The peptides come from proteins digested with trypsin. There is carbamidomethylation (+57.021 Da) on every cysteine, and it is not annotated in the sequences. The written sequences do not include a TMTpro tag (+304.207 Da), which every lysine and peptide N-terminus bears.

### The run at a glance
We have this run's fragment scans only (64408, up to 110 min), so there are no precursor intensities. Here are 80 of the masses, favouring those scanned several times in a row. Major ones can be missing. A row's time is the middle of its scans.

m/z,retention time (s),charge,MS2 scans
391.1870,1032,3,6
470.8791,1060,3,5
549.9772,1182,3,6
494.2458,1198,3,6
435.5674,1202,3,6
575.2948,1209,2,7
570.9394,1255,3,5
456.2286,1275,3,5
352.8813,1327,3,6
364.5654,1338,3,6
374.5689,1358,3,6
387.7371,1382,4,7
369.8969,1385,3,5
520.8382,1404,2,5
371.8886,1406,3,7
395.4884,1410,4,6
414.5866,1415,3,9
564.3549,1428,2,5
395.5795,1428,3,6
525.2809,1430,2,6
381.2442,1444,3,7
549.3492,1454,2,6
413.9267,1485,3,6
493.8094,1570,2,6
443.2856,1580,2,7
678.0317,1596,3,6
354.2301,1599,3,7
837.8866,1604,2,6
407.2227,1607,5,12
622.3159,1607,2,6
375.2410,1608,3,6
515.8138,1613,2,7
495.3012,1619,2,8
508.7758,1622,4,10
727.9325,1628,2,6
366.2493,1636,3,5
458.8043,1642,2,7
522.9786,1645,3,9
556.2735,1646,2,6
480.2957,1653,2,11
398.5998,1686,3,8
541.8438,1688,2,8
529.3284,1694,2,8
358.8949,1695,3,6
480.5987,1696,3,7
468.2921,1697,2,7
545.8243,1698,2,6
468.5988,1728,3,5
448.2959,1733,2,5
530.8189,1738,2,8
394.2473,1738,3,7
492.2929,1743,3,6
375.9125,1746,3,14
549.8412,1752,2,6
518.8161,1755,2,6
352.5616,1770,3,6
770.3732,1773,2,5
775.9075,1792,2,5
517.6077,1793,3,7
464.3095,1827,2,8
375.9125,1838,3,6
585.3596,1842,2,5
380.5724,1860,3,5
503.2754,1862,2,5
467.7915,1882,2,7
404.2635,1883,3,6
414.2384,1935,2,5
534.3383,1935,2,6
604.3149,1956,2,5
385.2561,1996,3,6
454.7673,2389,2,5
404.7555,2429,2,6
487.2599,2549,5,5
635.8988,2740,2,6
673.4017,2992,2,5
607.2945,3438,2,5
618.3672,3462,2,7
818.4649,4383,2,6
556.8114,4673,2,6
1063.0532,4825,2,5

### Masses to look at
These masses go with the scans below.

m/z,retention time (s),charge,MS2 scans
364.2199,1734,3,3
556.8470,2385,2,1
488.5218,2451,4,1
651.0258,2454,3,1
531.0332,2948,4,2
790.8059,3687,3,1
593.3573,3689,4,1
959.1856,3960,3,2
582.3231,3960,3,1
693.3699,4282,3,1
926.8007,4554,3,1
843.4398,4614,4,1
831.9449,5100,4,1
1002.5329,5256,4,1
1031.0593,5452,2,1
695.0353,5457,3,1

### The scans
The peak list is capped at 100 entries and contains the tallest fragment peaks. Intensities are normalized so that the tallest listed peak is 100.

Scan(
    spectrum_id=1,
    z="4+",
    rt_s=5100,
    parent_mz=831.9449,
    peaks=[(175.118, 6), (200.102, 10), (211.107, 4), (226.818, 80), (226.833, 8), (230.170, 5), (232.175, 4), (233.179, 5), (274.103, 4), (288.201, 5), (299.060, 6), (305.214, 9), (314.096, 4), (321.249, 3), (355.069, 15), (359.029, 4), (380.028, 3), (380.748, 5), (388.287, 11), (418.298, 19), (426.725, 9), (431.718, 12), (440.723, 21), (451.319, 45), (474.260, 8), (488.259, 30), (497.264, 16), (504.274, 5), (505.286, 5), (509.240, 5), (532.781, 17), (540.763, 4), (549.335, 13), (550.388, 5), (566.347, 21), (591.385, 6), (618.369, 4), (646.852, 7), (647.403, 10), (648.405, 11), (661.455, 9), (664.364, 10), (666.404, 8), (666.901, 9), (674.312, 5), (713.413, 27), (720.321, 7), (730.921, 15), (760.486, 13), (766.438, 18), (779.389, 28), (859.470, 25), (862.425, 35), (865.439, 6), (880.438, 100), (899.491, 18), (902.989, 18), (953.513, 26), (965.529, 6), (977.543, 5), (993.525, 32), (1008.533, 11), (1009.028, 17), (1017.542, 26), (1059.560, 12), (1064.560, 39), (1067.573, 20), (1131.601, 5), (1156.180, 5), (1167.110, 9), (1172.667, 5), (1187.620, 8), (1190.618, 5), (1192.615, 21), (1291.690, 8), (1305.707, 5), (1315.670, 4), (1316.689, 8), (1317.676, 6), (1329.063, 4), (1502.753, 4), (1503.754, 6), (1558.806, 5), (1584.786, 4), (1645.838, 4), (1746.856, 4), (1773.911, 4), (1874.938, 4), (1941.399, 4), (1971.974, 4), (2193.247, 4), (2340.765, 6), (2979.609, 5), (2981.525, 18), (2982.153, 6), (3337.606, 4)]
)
Ion assignments: 451.32 is y1 +K; 566.35 is y2 +D; 713.41 is y3 +F; 899.49 is y4 +W; 666.40 is y5²⁺ +K; 730.92 is y6²⁺ +E; 766.44 is y7²⁺ +A; 859.47 is y9²⁺ +GE; 902.99 is y10²⁺ +S; 953.51 is y11²⁺ +T; 1017.54 is y12²⁺ +Q; 418.30 is b1 +L; 549.34 is b2 +M; 664.36 is b3 +D; 779.39 is b4 +D; 880.44 is b5 +T; 993.53 is b6 +I; 1064.56 is b7 +A; 1192.62 is b8 +Q; 1291.69 is b9 +V; 1008.53 is y12-H2O²⁺; 1009.03 is y12-NH3²⁺; 862.43 is b5-H2O; 1503.75 is b11-NH3; 965.53 is a6; 200.10 is int(AQ); 274.10 is int(SGE); 305.21 is whole tag; 666.90 is y5²⁺ iso1
Sequence: LMDDTIAQVQTSGEAEKWFDK (0.99)

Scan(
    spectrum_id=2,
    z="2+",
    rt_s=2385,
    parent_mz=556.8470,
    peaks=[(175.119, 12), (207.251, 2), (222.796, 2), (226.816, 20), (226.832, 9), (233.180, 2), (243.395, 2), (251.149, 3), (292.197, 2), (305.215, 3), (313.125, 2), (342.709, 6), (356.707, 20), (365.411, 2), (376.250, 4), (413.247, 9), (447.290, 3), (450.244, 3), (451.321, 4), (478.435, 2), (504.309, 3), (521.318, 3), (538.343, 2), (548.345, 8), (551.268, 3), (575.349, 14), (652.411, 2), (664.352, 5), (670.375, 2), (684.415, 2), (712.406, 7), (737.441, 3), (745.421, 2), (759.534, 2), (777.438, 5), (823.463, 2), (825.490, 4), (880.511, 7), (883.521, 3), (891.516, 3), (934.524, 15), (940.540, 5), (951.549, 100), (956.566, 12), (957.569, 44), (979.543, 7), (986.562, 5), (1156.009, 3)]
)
Ion assignments: 175.12 is y1 +R; 538.34 is y4 +HLL; 737.44 is y7 +AGA; 376.25 is b1 +A; 447.29 is b2 +A; 504.31 is b3 +G; 575.35 is b4 +A; 712.41 is b5 +H; 356.71 is b5²⁺; 825.49 is b6 +L; 413.25 is b6²⁺; 521.32 is y4-NH3; 684.42 is a5; 305.22 is whole tag
Sequence: AAGAHLLR (0.99)

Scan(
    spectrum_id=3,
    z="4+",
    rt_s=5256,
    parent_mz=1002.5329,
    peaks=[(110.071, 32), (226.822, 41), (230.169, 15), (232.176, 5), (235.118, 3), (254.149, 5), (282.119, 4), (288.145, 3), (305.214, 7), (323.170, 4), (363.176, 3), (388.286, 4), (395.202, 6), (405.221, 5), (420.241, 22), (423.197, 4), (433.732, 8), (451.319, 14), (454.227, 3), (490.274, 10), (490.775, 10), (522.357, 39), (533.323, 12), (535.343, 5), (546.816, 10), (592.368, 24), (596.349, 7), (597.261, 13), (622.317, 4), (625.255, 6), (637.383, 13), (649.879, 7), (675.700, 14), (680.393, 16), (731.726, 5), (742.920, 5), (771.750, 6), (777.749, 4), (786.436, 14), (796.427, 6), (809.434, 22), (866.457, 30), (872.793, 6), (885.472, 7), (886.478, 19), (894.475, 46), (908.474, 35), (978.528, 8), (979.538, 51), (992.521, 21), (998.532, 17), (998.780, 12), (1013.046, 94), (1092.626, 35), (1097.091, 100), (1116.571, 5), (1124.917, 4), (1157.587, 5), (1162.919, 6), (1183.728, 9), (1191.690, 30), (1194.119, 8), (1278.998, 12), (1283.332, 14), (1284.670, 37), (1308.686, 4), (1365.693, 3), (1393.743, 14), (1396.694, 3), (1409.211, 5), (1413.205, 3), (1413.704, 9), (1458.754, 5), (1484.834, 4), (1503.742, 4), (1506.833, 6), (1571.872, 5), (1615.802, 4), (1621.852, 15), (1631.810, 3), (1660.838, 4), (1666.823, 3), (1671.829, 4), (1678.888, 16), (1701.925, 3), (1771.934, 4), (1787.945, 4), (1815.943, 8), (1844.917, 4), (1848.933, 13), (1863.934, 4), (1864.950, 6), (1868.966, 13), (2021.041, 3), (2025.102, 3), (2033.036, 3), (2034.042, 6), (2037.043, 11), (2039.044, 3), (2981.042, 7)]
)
Ion assignments: nothing assigned
Sequence: no peptide assigned

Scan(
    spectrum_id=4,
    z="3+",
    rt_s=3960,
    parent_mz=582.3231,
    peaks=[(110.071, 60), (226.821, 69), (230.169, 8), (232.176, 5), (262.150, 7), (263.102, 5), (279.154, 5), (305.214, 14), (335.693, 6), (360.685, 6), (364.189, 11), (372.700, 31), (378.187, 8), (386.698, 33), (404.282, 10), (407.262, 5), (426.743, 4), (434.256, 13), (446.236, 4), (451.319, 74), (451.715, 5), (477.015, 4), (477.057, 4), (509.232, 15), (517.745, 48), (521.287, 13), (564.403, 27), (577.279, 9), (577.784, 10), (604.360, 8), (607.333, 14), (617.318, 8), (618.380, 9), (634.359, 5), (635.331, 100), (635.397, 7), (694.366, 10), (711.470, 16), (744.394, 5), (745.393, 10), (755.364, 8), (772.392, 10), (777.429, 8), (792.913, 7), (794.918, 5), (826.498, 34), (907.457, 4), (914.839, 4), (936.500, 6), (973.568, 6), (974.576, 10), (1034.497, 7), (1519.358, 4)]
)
Ion assignments: 451.32 is y1 +K; 564.40 is y2 +L; 711.47 is y3 +F; 826.50 is y4 +D; 973.57 is y5 +F; 434.26 is b1 +E; 521.29 is b2 +S; 635.33 is b3 +N; 772.39 is b4 +H; 386.70 is b4²⁺; 517.75 is b6²⁺ +FD; 617.32 is b3-H2O; 755.36 is b4-NH3; 378.19 is b4-NH3²⁺; 451.72 is b5-NH3²⁺; 509.23 is b6-NH3²⁺; 607.33 is a3; 744.39 is a4; 263.10 is int(FD); 110.07 is imm. H; 305.21 is whole tag
Sequence: ESNHFDFLK (0.99)

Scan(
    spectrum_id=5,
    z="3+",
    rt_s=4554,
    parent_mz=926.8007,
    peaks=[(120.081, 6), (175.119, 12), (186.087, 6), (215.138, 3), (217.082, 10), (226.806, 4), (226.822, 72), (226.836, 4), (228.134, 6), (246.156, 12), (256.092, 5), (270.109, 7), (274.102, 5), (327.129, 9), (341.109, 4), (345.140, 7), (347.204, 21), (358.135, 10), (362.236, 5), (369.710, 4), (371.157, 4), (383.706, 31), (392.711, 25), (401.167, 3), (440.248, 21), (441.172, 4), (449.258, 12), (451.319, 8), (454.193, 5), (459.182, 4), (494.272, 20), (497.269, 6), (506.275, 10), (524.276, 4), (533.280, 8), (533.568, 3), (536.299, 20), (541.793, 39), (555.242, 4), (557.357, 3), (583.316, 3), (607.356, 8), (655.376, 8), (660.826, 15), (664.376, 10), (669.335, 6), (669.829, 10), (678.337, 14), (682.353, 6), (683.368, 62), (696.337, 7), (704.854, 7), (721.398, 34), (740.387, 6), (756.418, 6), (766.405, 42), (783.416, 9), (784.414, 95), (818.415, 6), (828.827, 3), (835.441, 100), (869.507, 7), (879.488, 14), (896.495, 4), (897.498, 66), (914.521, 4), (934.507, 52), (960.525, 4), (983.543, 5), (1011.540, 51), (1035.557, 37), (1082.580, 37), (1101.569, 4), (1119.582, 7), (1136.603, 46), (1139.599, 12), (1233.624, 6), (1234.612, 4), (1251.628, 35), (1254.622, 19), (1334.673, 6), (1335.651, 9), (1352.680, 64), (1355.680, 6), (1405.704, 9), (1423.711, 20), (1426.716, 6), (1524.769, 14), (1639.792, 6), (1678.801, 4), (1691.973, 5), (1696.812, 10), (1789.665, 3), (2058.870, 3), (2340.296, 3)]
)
Ion assignments: 175.12 is y1 +R; 246.16 is y2 +A; 347.20 is y3 +T; 494.27 is y4 +F; 607.36 is y5 +L; 664.38 is y6 +G; 721.40 is y7 +G; 835.44 is y8 +N; 934.51 is y9 +V; 1035.56 is y10 +T; 1136.60 is y11 +T; 1251.63 is y12 +D; 1352.68 is y13 +T; 1423.71 is y14 +A; 1524.77 is y15 +T; 1639.79 is y16 +D; 1696.81 is y17 +G; 362.24 is b1 +G; 536.30 is b3 +SS; 683.37 is b4 +F; 784.41 is b5 +T; 897.50 is b6 +L; 1011.54 is b7 +N; 1082.58 is b8 +A; 1139.60 is b9 +G; 1254.62 is b10 +D; 1355.68 is b11 +T; 1426.72 is b12 +A; 818.42 is y8-NH3; 1119.58 is y11-NH3; 1233.62 is y12-H2O; 1234.61 is y12-NH3; 1334.67 is y13-H2O; 1335.65 is y13-NH3; 1405.70 is y14-H2O; 1678.80 is y17-H2O; 766.41 is b5-H2O; 879.49 is b6-H2O; 655.38 is a4; 756.42 is a5; 869.51 is a6; 983.54 is a7; 186.09 is int(NA); 215.14 is int(TL); 217.08 is int(DT); 228.13 is int(LN); 256.09 is int(GDT-H2O); 274.10 is int(GDT); 345.14 is int(AGDT); 358.14 is int(NAGD); 120.08 is imm. F
Sequence: GSSFTLNAGDTATDTTVNGGLFTAR (0.99)

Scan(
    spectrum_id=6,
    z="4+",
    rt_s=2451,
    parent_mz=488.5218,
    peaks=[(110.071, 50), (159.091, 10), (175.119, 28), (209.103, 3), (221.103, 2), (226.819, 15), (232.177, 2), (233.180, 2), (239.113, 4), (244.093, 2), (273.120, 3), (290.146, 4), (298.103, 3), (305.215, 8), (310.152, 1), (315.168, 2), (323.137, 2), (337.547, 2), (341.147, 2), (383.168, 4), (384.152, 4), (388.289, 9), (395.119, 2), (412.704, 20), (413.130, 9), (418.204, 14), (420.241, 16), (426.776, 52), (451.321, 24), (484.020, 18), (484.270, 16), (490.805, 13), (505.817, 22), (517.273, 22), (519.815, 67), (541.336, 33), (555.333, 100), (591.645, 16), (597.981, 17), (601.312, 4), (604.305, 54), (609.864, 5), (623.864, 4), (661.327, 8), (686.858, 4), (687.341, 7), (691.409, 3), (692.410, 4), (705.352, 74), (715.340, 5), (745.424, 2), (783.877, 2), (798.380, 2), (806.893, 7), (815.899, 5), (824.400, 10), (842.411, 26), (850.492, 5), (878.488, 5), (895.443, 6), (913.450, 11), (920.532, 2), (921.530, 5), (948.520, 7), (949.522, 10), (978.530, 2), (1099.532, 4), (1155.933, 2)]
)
Ion assignments: 175.12 is y1 +R; 290.15 is y2 +D; 418.20 is y3 +Q; 517.27 is y4 +V; 604.31 is y5 +S; 705.35 is y6 +T; 842.41 is y7 +H; 913.45 is y8 +A; 1099.53 is y9 +W; 420.24 is b1 +D; 426.78 is b2²⁺ +K; 519.82 is b3²⁺ +W; 555.33 is b4²⁺ +A; 623.86 is b5²⁺ +H; 273.12 is y2-NH3; 687.34 is y6-H2O; 824.40 is y7-H2O; 412.70 is y7-H2O²⁺; 895.44 is y8-H2O; 484.02 is prec-H2O⁴⁺; 484.27 is prec-NH3⁴⁺; 209.10 is int(AH); 221.10 is int(HT-H2O); 239.11 is int(HT); 244.09 is int(QD); 310.15 is int(AHT); 315.17 is int(SVQ); 110.07 is imm. H; 159.09 is imm. W; 305.22 is whole tag
Sequence: DKWAHTSVQDR (0.99)

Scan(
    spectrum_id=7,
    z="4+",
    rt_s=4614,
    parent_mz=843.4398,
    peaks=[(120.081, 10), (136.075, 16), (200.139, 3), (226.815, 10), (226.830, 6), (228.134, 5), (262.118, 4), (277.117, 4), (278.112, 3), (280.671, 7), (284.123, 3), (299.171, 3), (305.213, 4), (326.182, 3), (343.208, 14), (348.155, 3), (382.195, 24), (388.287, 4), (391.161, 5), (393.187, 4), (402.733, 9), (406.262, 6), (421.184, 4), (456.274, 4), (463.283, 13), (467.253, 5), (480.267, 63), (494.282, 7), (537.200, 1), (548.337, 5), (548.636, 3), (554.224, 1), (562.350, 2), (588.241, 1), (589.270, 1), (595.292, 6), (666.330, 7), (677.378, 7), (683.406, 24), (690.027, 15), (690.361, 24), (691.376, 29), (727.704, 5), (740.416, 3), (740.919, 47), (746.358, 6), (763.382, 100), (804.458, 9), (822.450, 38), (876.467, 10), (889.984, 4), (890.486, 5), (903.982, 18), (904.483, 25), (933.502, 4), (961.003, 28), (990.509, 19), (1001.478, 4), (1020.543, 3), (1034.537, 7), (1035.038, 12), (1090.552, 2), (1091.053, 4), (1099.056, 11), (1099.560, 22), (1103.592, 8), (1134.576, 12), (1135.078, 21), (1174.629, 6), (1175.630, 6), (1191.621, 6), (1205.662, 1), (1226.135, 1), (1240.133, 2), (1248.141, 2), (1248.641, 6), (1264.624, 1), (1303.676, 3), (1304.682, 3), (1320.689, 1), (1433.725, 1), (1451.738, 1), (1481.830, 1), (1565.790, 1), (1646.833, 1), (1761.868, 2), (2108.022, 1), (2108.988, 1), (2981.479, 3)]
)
Ion assignments: 343.21 is y3 +PAR; 480.27 is y4 +H; 595.29 is y5 +D; 666.33 is y6 +A; 763.38 is y7 +P; 382.20 is y7²⁺; 876.47 is y8 +I; 990.51 is y9 +N; 1103.59 is y10 +L; 1174.63 is y11 +A; 1303.68 is y12 +E; 406.26 is b1 +T; 463.28 is b2 +G; 691.38 is b4 +PM; 804.46 is b5 +I; 933.50 is b6 +E; 683.41 is b7²⁺ +K; 740.92 is b8²⁺ +D; 822.45 is b9²⁺ +Y; 903.98 is b10²⁺ +Y; 961.00 is b11²⁺ +N; 1034.54 is b12²⁺ +F; 1099.06 is b13²⁺ +E; 1134.58 is b14²⁺ +A; 1248.14 is b16²⁺ +LN; 1304.68 is b17²⁺ +I; 326.18 is y3-NH3; 746.36 is y7-NH3; 1433.73 is y13-NH3; 1090.55 is b13-NH3²⁺; 200.14 is int(LN-CO); 228.13 is int(LN); 262.12 is int(NF); 277.12 is int(FE); 278.11 is int(YN); 284.12 is int(PAD); 299.17 is int(ALN); 348.16 is int(FEA); 391.16 is int(NFE); 421.18 is int(PADH); 548.34 is int(KD); 554.22 is int(YNFE); 562.35 is int(EK); 588.24 is int(YYNF); 589.27 is int(PADHPA); 677.38 is int(EKD); 120.08 is imm. F; 136.08 is imm. Y; 305.21 is whole tag; 904.48 is b10²⁺ iso1; 1035.04 is b12²⁺ iso1; 1091.05 is b13-NH3²⁺ iso1; 1099.56 is b13²⁺ iso1; 1135.08 is b14²⁺ iso1; 1175.63 is y11 iso1
Sequence: TGPMIEKDYYNFEALNIPADHPAR (0.99)

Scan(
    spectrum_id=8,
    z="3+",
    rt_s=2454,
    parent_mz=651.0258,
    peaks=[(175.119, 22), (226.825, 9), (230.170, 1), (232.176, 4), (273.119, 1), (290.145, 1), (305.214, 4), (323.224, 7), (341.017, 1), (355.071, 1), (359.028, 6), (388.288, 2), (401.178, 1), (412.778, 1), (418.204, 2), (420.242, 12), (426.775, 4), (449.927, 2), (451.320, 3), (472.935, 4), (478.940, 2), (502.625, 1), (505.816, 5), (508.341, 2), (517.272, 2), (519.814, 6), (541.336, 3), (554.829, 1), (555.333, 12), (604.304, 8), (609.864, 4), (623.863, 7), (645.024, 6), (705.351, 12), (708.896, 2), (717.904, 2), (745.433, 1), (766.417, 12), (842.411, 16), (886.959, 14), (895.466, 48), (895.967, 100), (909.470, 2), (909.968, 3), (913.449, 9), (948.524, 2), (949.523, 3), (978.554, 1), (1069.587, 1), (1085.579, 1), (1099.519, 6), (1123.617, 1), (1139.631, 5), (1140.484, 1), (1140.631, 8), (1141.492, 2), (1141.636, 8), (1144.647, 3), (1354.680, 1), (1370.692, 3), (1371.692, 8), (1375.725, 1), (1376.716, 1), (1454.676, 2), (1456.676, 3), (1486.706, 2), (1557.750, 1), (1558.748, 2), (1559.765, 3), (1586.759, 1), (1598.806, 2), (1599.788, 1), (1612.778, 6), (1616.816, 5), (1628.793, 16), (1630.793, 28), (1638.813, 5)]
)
Same neutral mass as scan 6, at another charge and at about the same time. Recurring here: scan 6's y2, y3, y4, y5, y6, y7, y8 and y9.
Ion assignments: 175.12 is y1 +R; 290.15 is y2 +D; 418.20 is y3 +Q; 517.27 is y4 +V; 604.30 is y5 +S; 705.35 is y6 +T; 842.41 is y7 +H; 913.45 is y8 +A; 1099.52 is y9 +W; 766.42 is y10²⁺ +K; 420.24 is b1 +D; 426.78 is b2²⁺ +K; 519.81 is b3²⁺ +W; 555.33 is b4²⁺ +A; 623.86 is b5²⁺ +H; 717.90 is b7²⁺ +TS; 273.12 is y2-NH3; 401.18 is y3-NH3; 708.90 is b7-H2O²⁺; 645.02 is prec-H2O³⁺; 305.21 is whole tag
Sequence: DKWAHTSVQDR (0.99)

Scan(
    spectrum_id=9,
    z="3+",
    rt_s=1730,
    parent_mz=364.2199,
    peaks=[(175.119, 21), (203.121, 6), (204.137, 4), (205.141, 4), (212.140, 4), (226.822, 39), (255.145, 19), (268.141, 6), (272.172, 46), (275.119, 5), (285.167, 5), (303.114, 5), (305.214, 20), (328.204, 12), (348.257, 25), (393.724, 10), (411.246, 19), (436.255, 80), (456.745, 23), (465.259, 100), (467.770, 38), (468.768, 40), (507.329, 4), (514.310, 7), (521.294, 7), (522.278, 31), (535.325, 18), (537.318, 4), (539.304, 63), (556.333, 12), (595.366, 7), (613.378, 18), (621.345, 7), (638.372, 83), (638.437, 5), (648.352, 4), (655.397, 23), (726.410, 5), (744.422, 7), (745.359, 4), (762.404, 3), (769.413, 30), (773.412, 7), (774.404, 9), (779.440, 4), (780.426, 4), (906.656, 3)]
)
Ion assignments: 175.12 is y1 +R; 272.17 is y2 +P; 655.40 is y6; 328.20 is y6²⁺; 436.26 is b1 +M; 255.15 is y2-NH3; 638.37 is y6-NH3; 285.17 is int(GAR); 305.21 is whole tag
Sequence: MGARVPR (0.35)

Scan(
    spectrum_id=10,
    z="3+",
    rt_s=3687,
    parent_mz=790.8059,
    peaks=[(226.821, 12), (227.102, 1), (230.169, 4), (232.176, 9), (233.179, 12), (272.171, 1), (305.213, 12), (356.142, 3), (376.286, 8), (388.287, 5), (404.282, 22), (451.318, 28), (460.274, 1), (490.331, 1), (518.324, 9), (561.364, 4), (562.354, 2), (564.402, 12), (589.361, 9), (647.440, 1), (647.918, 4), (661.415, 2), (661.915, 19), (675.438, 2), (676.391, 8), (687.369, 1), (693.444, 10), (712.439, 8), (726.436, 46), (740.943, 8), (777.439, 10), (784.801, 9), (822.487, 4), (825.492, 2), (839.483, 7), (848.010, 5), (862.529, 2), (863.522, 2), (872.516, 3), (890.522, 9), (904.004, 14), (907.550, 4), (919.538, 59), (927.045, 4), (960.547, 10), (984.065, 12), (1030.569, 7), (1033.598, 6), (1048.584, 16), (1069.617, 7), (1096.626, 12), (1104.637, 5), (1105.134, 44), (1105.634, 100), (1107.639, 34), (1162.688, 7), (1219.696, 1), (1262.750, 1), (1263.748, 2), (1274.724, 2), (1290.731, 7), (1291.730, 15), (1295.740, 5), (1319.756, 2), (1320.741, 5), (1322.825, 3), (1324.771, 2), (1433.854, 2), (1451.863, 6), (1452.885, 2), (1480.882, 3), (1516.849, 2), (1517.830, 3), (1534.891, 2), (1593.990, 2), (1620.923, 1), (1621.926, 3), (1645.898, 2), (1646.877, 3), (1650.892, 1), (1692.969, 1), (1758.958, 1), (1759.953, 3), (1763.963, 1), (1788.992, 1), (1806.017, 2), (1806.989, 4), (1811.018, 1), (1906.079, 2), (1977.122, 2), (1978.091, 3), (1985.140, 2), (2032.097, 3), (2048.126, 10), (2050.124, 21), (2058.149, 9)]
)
Ion assignments: 451.32 is y1 +K; 564.40 is y2 +I; 693.44 is y3 +E; 822.49 is y4 +E; 919.54 is y5 +P; 460.27 is y5²⁺; 1048.58 is y6 +E; 1480.88 is y7 +K; 740.94 is y7²⁺; 848.01 is y9²⁺ +TL; 927.05 is y11²⁺ +AS; 984.07 is y12²⁺ +N; 404.28 is b1 +V; 518.32 is b2 +N; 589.36 is b3 +A; 676.39 is b4 +S; 777.44 is b5 +T; 890.52 is b6 +L; 1322.83 is b7 +K; 661.92 is b7²⁺; 1451.86 is b8 +E; 726.44 is b8²⁺; 839.48 is b10²⁺ +PE; 1806.99 is b11 +E; 904.00 is b11²⁺; 960.55 is b12²⁺ +I; 675.44 is y3-H2O; 1030.57 is y6-H2O; 872.52 is b6-H2O; 1433.85 is b8-H2O; 1788.99 is b11-H2O; 376.29 is a1; 490.33 is a2; 561.36 is a3; 862.53 is a6; 784.80 is prec-H2O³⁺; 227.10 is int(EP); 356.14 is int(EPE); 562.35 is int(KE); 647.44 is int(TLK); 305.21 is whole tag
Sequence: VNASTLKEPEEIK (0.99)

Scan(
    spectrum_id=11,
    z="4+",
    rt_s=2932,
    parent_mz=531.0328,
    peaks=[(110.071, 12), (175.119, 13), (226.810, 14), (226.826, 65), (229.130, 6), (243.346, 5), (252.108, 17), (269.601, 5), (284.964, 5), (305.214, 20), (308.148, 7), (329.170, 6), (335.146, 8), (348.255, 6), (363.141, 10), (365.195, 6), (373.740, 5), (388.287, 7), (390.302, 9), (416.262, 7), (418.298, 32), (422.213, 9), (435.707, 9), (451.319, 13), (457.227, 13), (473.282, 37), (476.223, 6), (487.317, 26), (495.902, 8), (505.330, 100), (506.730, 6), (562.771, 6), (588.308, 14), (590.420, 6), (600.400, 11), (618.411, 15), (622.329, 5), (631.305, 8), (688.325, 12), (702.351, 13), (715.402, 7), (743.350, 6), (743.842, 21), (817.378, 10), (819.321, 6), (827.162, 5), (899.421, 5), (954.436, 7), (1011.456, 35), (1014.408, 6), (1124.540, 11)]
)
Ion assignments: 175.12 is y1 +R; 416.26 is y4 +GIA; 473.28 is y5 +G; 588.31 is y6 +N[Deamidated]; 702.35 is y7 +N; 817.38 is y8 +D; 954.44 is y9 +H; 1011.46 is y10 +G; 1124.54 is y11 +L; 562.77 is y11²⁺; 631.31 is y12²⁺ +H; 688.33 is y14²⁺ +GG; 418.30 is b1 +L; 505.33 is b2 +S; 618.41 is b3 +I; 229.13 is y2-NH3; 743.35 is y15-H2O²⁺; 743.84 is y15-NH3²⁺; 487.32 is b2-H2O; 600.40 is b3-H2O; 390.30 is a1; 590.42 is a3; 252.11 is int(GGH); 365.20 is int(GGHL); 110.07 is imm. H; 305.21 is whole tag
Sequence: LSIQGGHLGHDNN[Deamidated]GGIAR (0.99)

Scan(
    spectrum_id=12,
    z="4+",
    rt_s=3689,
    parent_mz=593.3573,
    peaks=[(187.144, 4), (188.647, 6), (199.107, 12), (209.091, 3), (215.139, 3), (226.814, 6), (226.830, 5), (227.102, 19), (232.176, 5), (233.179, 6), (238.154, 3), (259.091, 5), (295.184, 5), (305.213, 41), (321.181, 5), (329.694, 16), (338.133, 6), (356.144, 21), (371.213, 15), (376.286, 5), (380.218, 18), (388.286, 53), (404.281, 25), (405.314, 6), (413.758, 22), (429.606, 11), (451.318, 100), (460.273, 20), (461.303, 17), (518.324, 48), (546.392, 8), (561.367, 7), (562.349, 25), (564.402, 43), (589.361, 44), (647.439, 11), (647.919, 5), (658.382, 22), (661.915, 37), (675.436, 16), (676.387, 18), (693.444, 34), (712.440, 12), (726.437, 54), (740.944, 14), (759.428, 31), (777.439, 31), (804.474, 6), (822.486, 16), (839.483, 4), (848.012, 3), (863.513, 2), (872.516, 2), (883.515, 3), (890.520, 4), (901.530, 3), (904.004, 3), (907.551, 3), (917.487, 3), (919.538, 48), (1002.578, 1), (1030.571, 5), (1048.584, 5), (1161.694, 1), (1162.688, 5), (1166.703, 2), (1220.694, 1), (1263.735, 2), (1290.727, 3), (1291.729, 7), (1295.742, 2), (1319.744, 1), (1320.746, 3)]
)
The same neutral mass as scan 10, at another charge and at about the same time. Shared peaks include that scan's y2, y3, y4, y5, y5²⁺, y6, y7²⁺ and y9²⁺.
Ion assignments: 451.32 is y1 +K; 564.40 is y2 +I; 693.44 is y3 +E; 822.49 is y4 +E; 919.54 is y5 +P; 460.27 is y5²⁺; 1048.58 is y6 +E; 740.94 is y7²⁺ +K; 848.01 is y9²⁺ +TL; 404.28 is b1 +V; 518.32 is b2 +N; 589.36 is b3 +A; 676.39 is b4 +S; 777.44 is b5 +T; 890.52 is b6 +L; 661.92 is b7²⁺ +K; 726.44 is b8²⁺ +E; 839.48 is b10²⁺ +PE; 904.00 is b11²⁺ +E; 546.39 is y2-H2O; 675.44 is y3-H2O; 804.47 is y4-H2O; 901.53 is y5-H2O; 1030.57 is y6-H2O; 658.38 is b4-H2O; 759.43 is b5-H2O; 872.52 is b6-H2O; 376.29 is a1; 561.37 is a3; 187.14 is int(TL-CO); 199.11 is int(EP-CO); 209.09 is int(EP-H2O); 215.14 is int(TL); 227.10 is int(EP); 259.09 is int(EE); 338.13 is int(EPE-H2O); 356.14 is int(EPE); 562.35 is int(KE); 647.44 is int(TLK); 305.21 is whole tag
Sequence: VNASTLKEPEEIK (0.99)

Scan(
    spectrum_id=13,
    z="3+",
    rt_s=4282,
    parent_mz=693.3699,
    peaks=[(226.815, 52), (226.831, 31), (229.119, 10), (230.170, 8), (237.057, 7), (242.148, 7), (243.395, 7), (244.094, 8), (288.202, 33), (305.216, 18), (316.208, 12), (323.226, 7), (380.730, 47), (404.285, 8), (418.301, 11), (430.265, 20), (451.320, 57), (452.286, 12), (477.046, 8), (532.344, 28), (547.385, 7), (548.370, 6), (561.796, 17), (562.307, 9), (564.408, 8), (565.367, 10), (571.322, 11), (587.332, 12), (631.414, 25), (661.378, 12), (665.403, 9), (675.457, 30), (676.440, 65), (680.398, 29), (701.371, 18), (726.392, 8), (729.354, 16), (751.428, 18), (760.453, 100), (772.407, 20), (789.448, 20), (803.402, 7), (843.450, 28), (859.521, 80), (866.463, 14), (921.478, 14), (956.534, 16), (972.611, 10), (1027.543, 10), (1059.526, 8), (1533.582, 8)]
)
Ion assignments: 587.33 is y6; 701.37 is y7 +N; 772.41 is y8 +A; 843.45 is y9 +A; 956.53 is y10 +L; 452.29 is b1 +F; 565.37 is b2 +L; 680.40 is b3 +D; 751.43 is b4 +A; 866.46 is b5 +D; 305.22 is whole tag
Sequence: FLDADGQALAANGGNLAR (0.99)

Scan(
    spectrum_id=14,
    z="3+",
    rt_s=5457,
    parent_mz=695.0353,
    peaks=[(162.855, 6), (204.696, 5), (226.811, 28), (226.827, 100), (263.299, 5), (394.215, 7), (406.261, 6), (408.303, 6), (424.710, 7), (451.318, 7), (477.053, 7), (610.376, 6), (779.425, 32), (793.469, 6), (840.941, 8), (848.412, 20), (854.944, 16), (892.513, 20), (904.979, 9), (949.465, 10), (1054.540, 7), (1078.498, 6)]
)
Ion assignments: 848.41 is y9; 949.47 is y10 +T; 1078.50 is y11 +E; 406.26 is b1 +T; 779.43 is b4 +MLE; 892.51 is b5 +L
Sequence: TMLELLETPPAGEVVTG and a sodium ion in place of a proton (+21.982 Da), position not fixed by the fragments (0.40)

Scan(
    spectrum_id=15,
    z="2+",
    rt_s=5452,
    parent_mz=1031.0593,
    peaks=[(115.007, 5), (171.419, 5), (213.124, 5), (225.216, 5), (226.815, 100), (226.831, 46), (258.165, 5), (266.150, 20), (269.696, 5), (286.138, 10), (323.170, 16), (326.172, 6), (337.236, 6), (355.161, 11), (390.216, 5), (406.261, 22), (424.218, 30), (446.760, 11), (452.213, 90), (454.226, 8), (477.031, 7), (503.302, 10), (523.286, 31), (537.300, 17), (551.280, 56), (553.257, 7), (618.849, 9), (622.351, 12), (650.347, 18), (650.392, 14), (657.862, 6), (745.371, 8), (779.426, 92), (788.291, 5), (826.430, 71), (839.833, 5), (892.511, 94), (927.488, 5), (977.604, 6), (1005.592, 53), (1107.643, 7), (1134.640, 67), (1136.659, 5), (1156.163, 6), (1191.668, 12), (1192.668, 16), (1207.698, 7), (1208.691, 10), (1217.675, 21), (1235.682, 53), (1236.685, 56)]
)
Ion assignments: 826.43 is y9; 927.49 is y10 +T; 406.26 is b1 +T; 537.30 is b2 +M; 650.39 is b3 +L; 779.43 is b4 +E; 892.51 is b5 +L; 1005.59 is b6 +L; 1134.64 is b7 +E; 1235.68 is b8 +T; 1217.68 is b8-H2O; 977.60 is a6; 266.15 is int(PPA); 286.14 is int(GEV); 323.17 is int(PPAG); 355.16 is int(PAGE); 452.21 is int(PPAGE); 454.23 is int(PAGEV); 551.28 is int(PPAGEV); 1236.69 is b8 iso1
Sequence: TMLELLETPPAGEVVTG (0.99)

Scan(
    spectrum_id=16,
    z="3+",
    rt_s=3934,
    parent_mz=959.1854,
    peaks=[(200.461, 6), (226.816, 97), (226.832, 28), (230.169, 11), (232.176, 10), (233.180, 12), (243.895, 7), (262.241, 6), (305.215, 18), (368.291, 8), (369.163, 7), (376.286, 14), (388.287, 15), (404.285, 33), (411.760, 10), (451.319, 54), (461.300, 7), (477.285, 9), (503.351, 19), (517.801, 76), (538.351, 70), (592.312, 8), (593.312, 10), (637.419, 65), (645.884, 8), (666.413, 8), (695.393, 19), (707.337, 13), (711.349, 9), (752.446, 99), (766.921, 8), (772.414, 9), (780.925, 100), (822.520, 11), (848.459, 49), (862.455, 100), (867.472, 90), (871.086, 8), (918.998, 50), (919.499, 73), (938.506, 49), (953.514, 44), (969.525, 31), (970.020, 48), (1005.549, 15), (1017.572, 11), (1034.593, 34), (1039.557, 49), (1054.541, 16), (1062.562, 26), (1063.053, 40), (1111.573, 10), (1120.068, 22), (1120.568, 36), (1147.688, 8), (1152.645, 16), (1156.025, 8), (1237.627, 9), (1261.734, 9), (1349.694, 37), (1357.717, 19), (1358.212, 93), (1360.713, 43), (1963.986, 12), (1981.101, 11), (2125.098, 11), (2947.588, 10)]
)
Ion assignments: 451.32 is y1 +K; 538.35 is y2 +S; 637.42 is y3 +V; 752.45 is y4 +D; 867.47 is y5 +N[Deamidated]; 938.51 is y6 +A; 1039.56 is y7 +T; 1152.65 is y8 +L; 404.29 is b1 +V; 503.35 is b2 +V; 666.41 is b3 +Y; 822.52 is b4 +R; 411.76 is b4²⁺; 1034.59 is b6 +PD; 517.80 is b6²⁺; 1147.69 is b7 +I; 695.39 is b9²⁺ +NQ; 780.93 is b11²⁺ +GN; 862.46 is b12²⁺ +Y; 919.00 is b13²⁺ +L; 969.53 is b14²⁺ +T; 1062.56 is b16²⁺ +AN[Deamidated]; 1120.07 is b17²⁺ +D; 1017.57 is b6-NH3; 772.41 is b11-NH3²⁺; 376.29 is a1; 953.51 is prec-NH3³⁺; 305.22 is whole tag; 919.50 is b13²⁺ iso1; 970.02 is b14²⁺ iso1; 1120.57 is b17²⁺ iso1
Sequence: VVYRPDINQGNYLTAN[Deamidated]DVSK (0.99)

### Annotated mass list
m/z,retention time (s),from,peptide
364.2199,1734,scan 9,MGARVPR (only a guess)
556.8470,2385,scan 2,AAGAHLLR
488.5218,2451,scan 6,DKWAHTSVQDR
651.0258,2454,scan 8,DKWAHTSVQDR
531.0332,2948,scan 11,LSIQGGHLGHDNN[Deamidated]GGIAR
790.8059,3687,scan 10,VNASTLKEPEEIK
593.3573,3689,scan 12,VNASTLKEPEEIK
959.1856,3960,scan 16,VVYRPDINQGNYLTAN[Deamidated]DVSK
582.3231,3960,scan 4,ESNHFDFLK
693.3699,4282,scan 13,FLDADGQALAANGGNLAR
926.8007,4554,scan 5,GSSFTLNAGDTATDTTVNGGLFTAR
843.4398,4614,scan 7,TGPMIEKDYYNFEALNIPADHPAR
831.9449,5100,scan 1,LMDDTIAQVQTSGEAEKWFDK
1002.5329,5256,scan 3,no label
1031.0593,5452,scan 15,TMLELLETPPAGEVVTG
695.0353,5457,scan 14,TMLELLETPPAGEVVTG with a sodium ion in place of a proton (+21.982 Da) (unlocalised) (only a guess)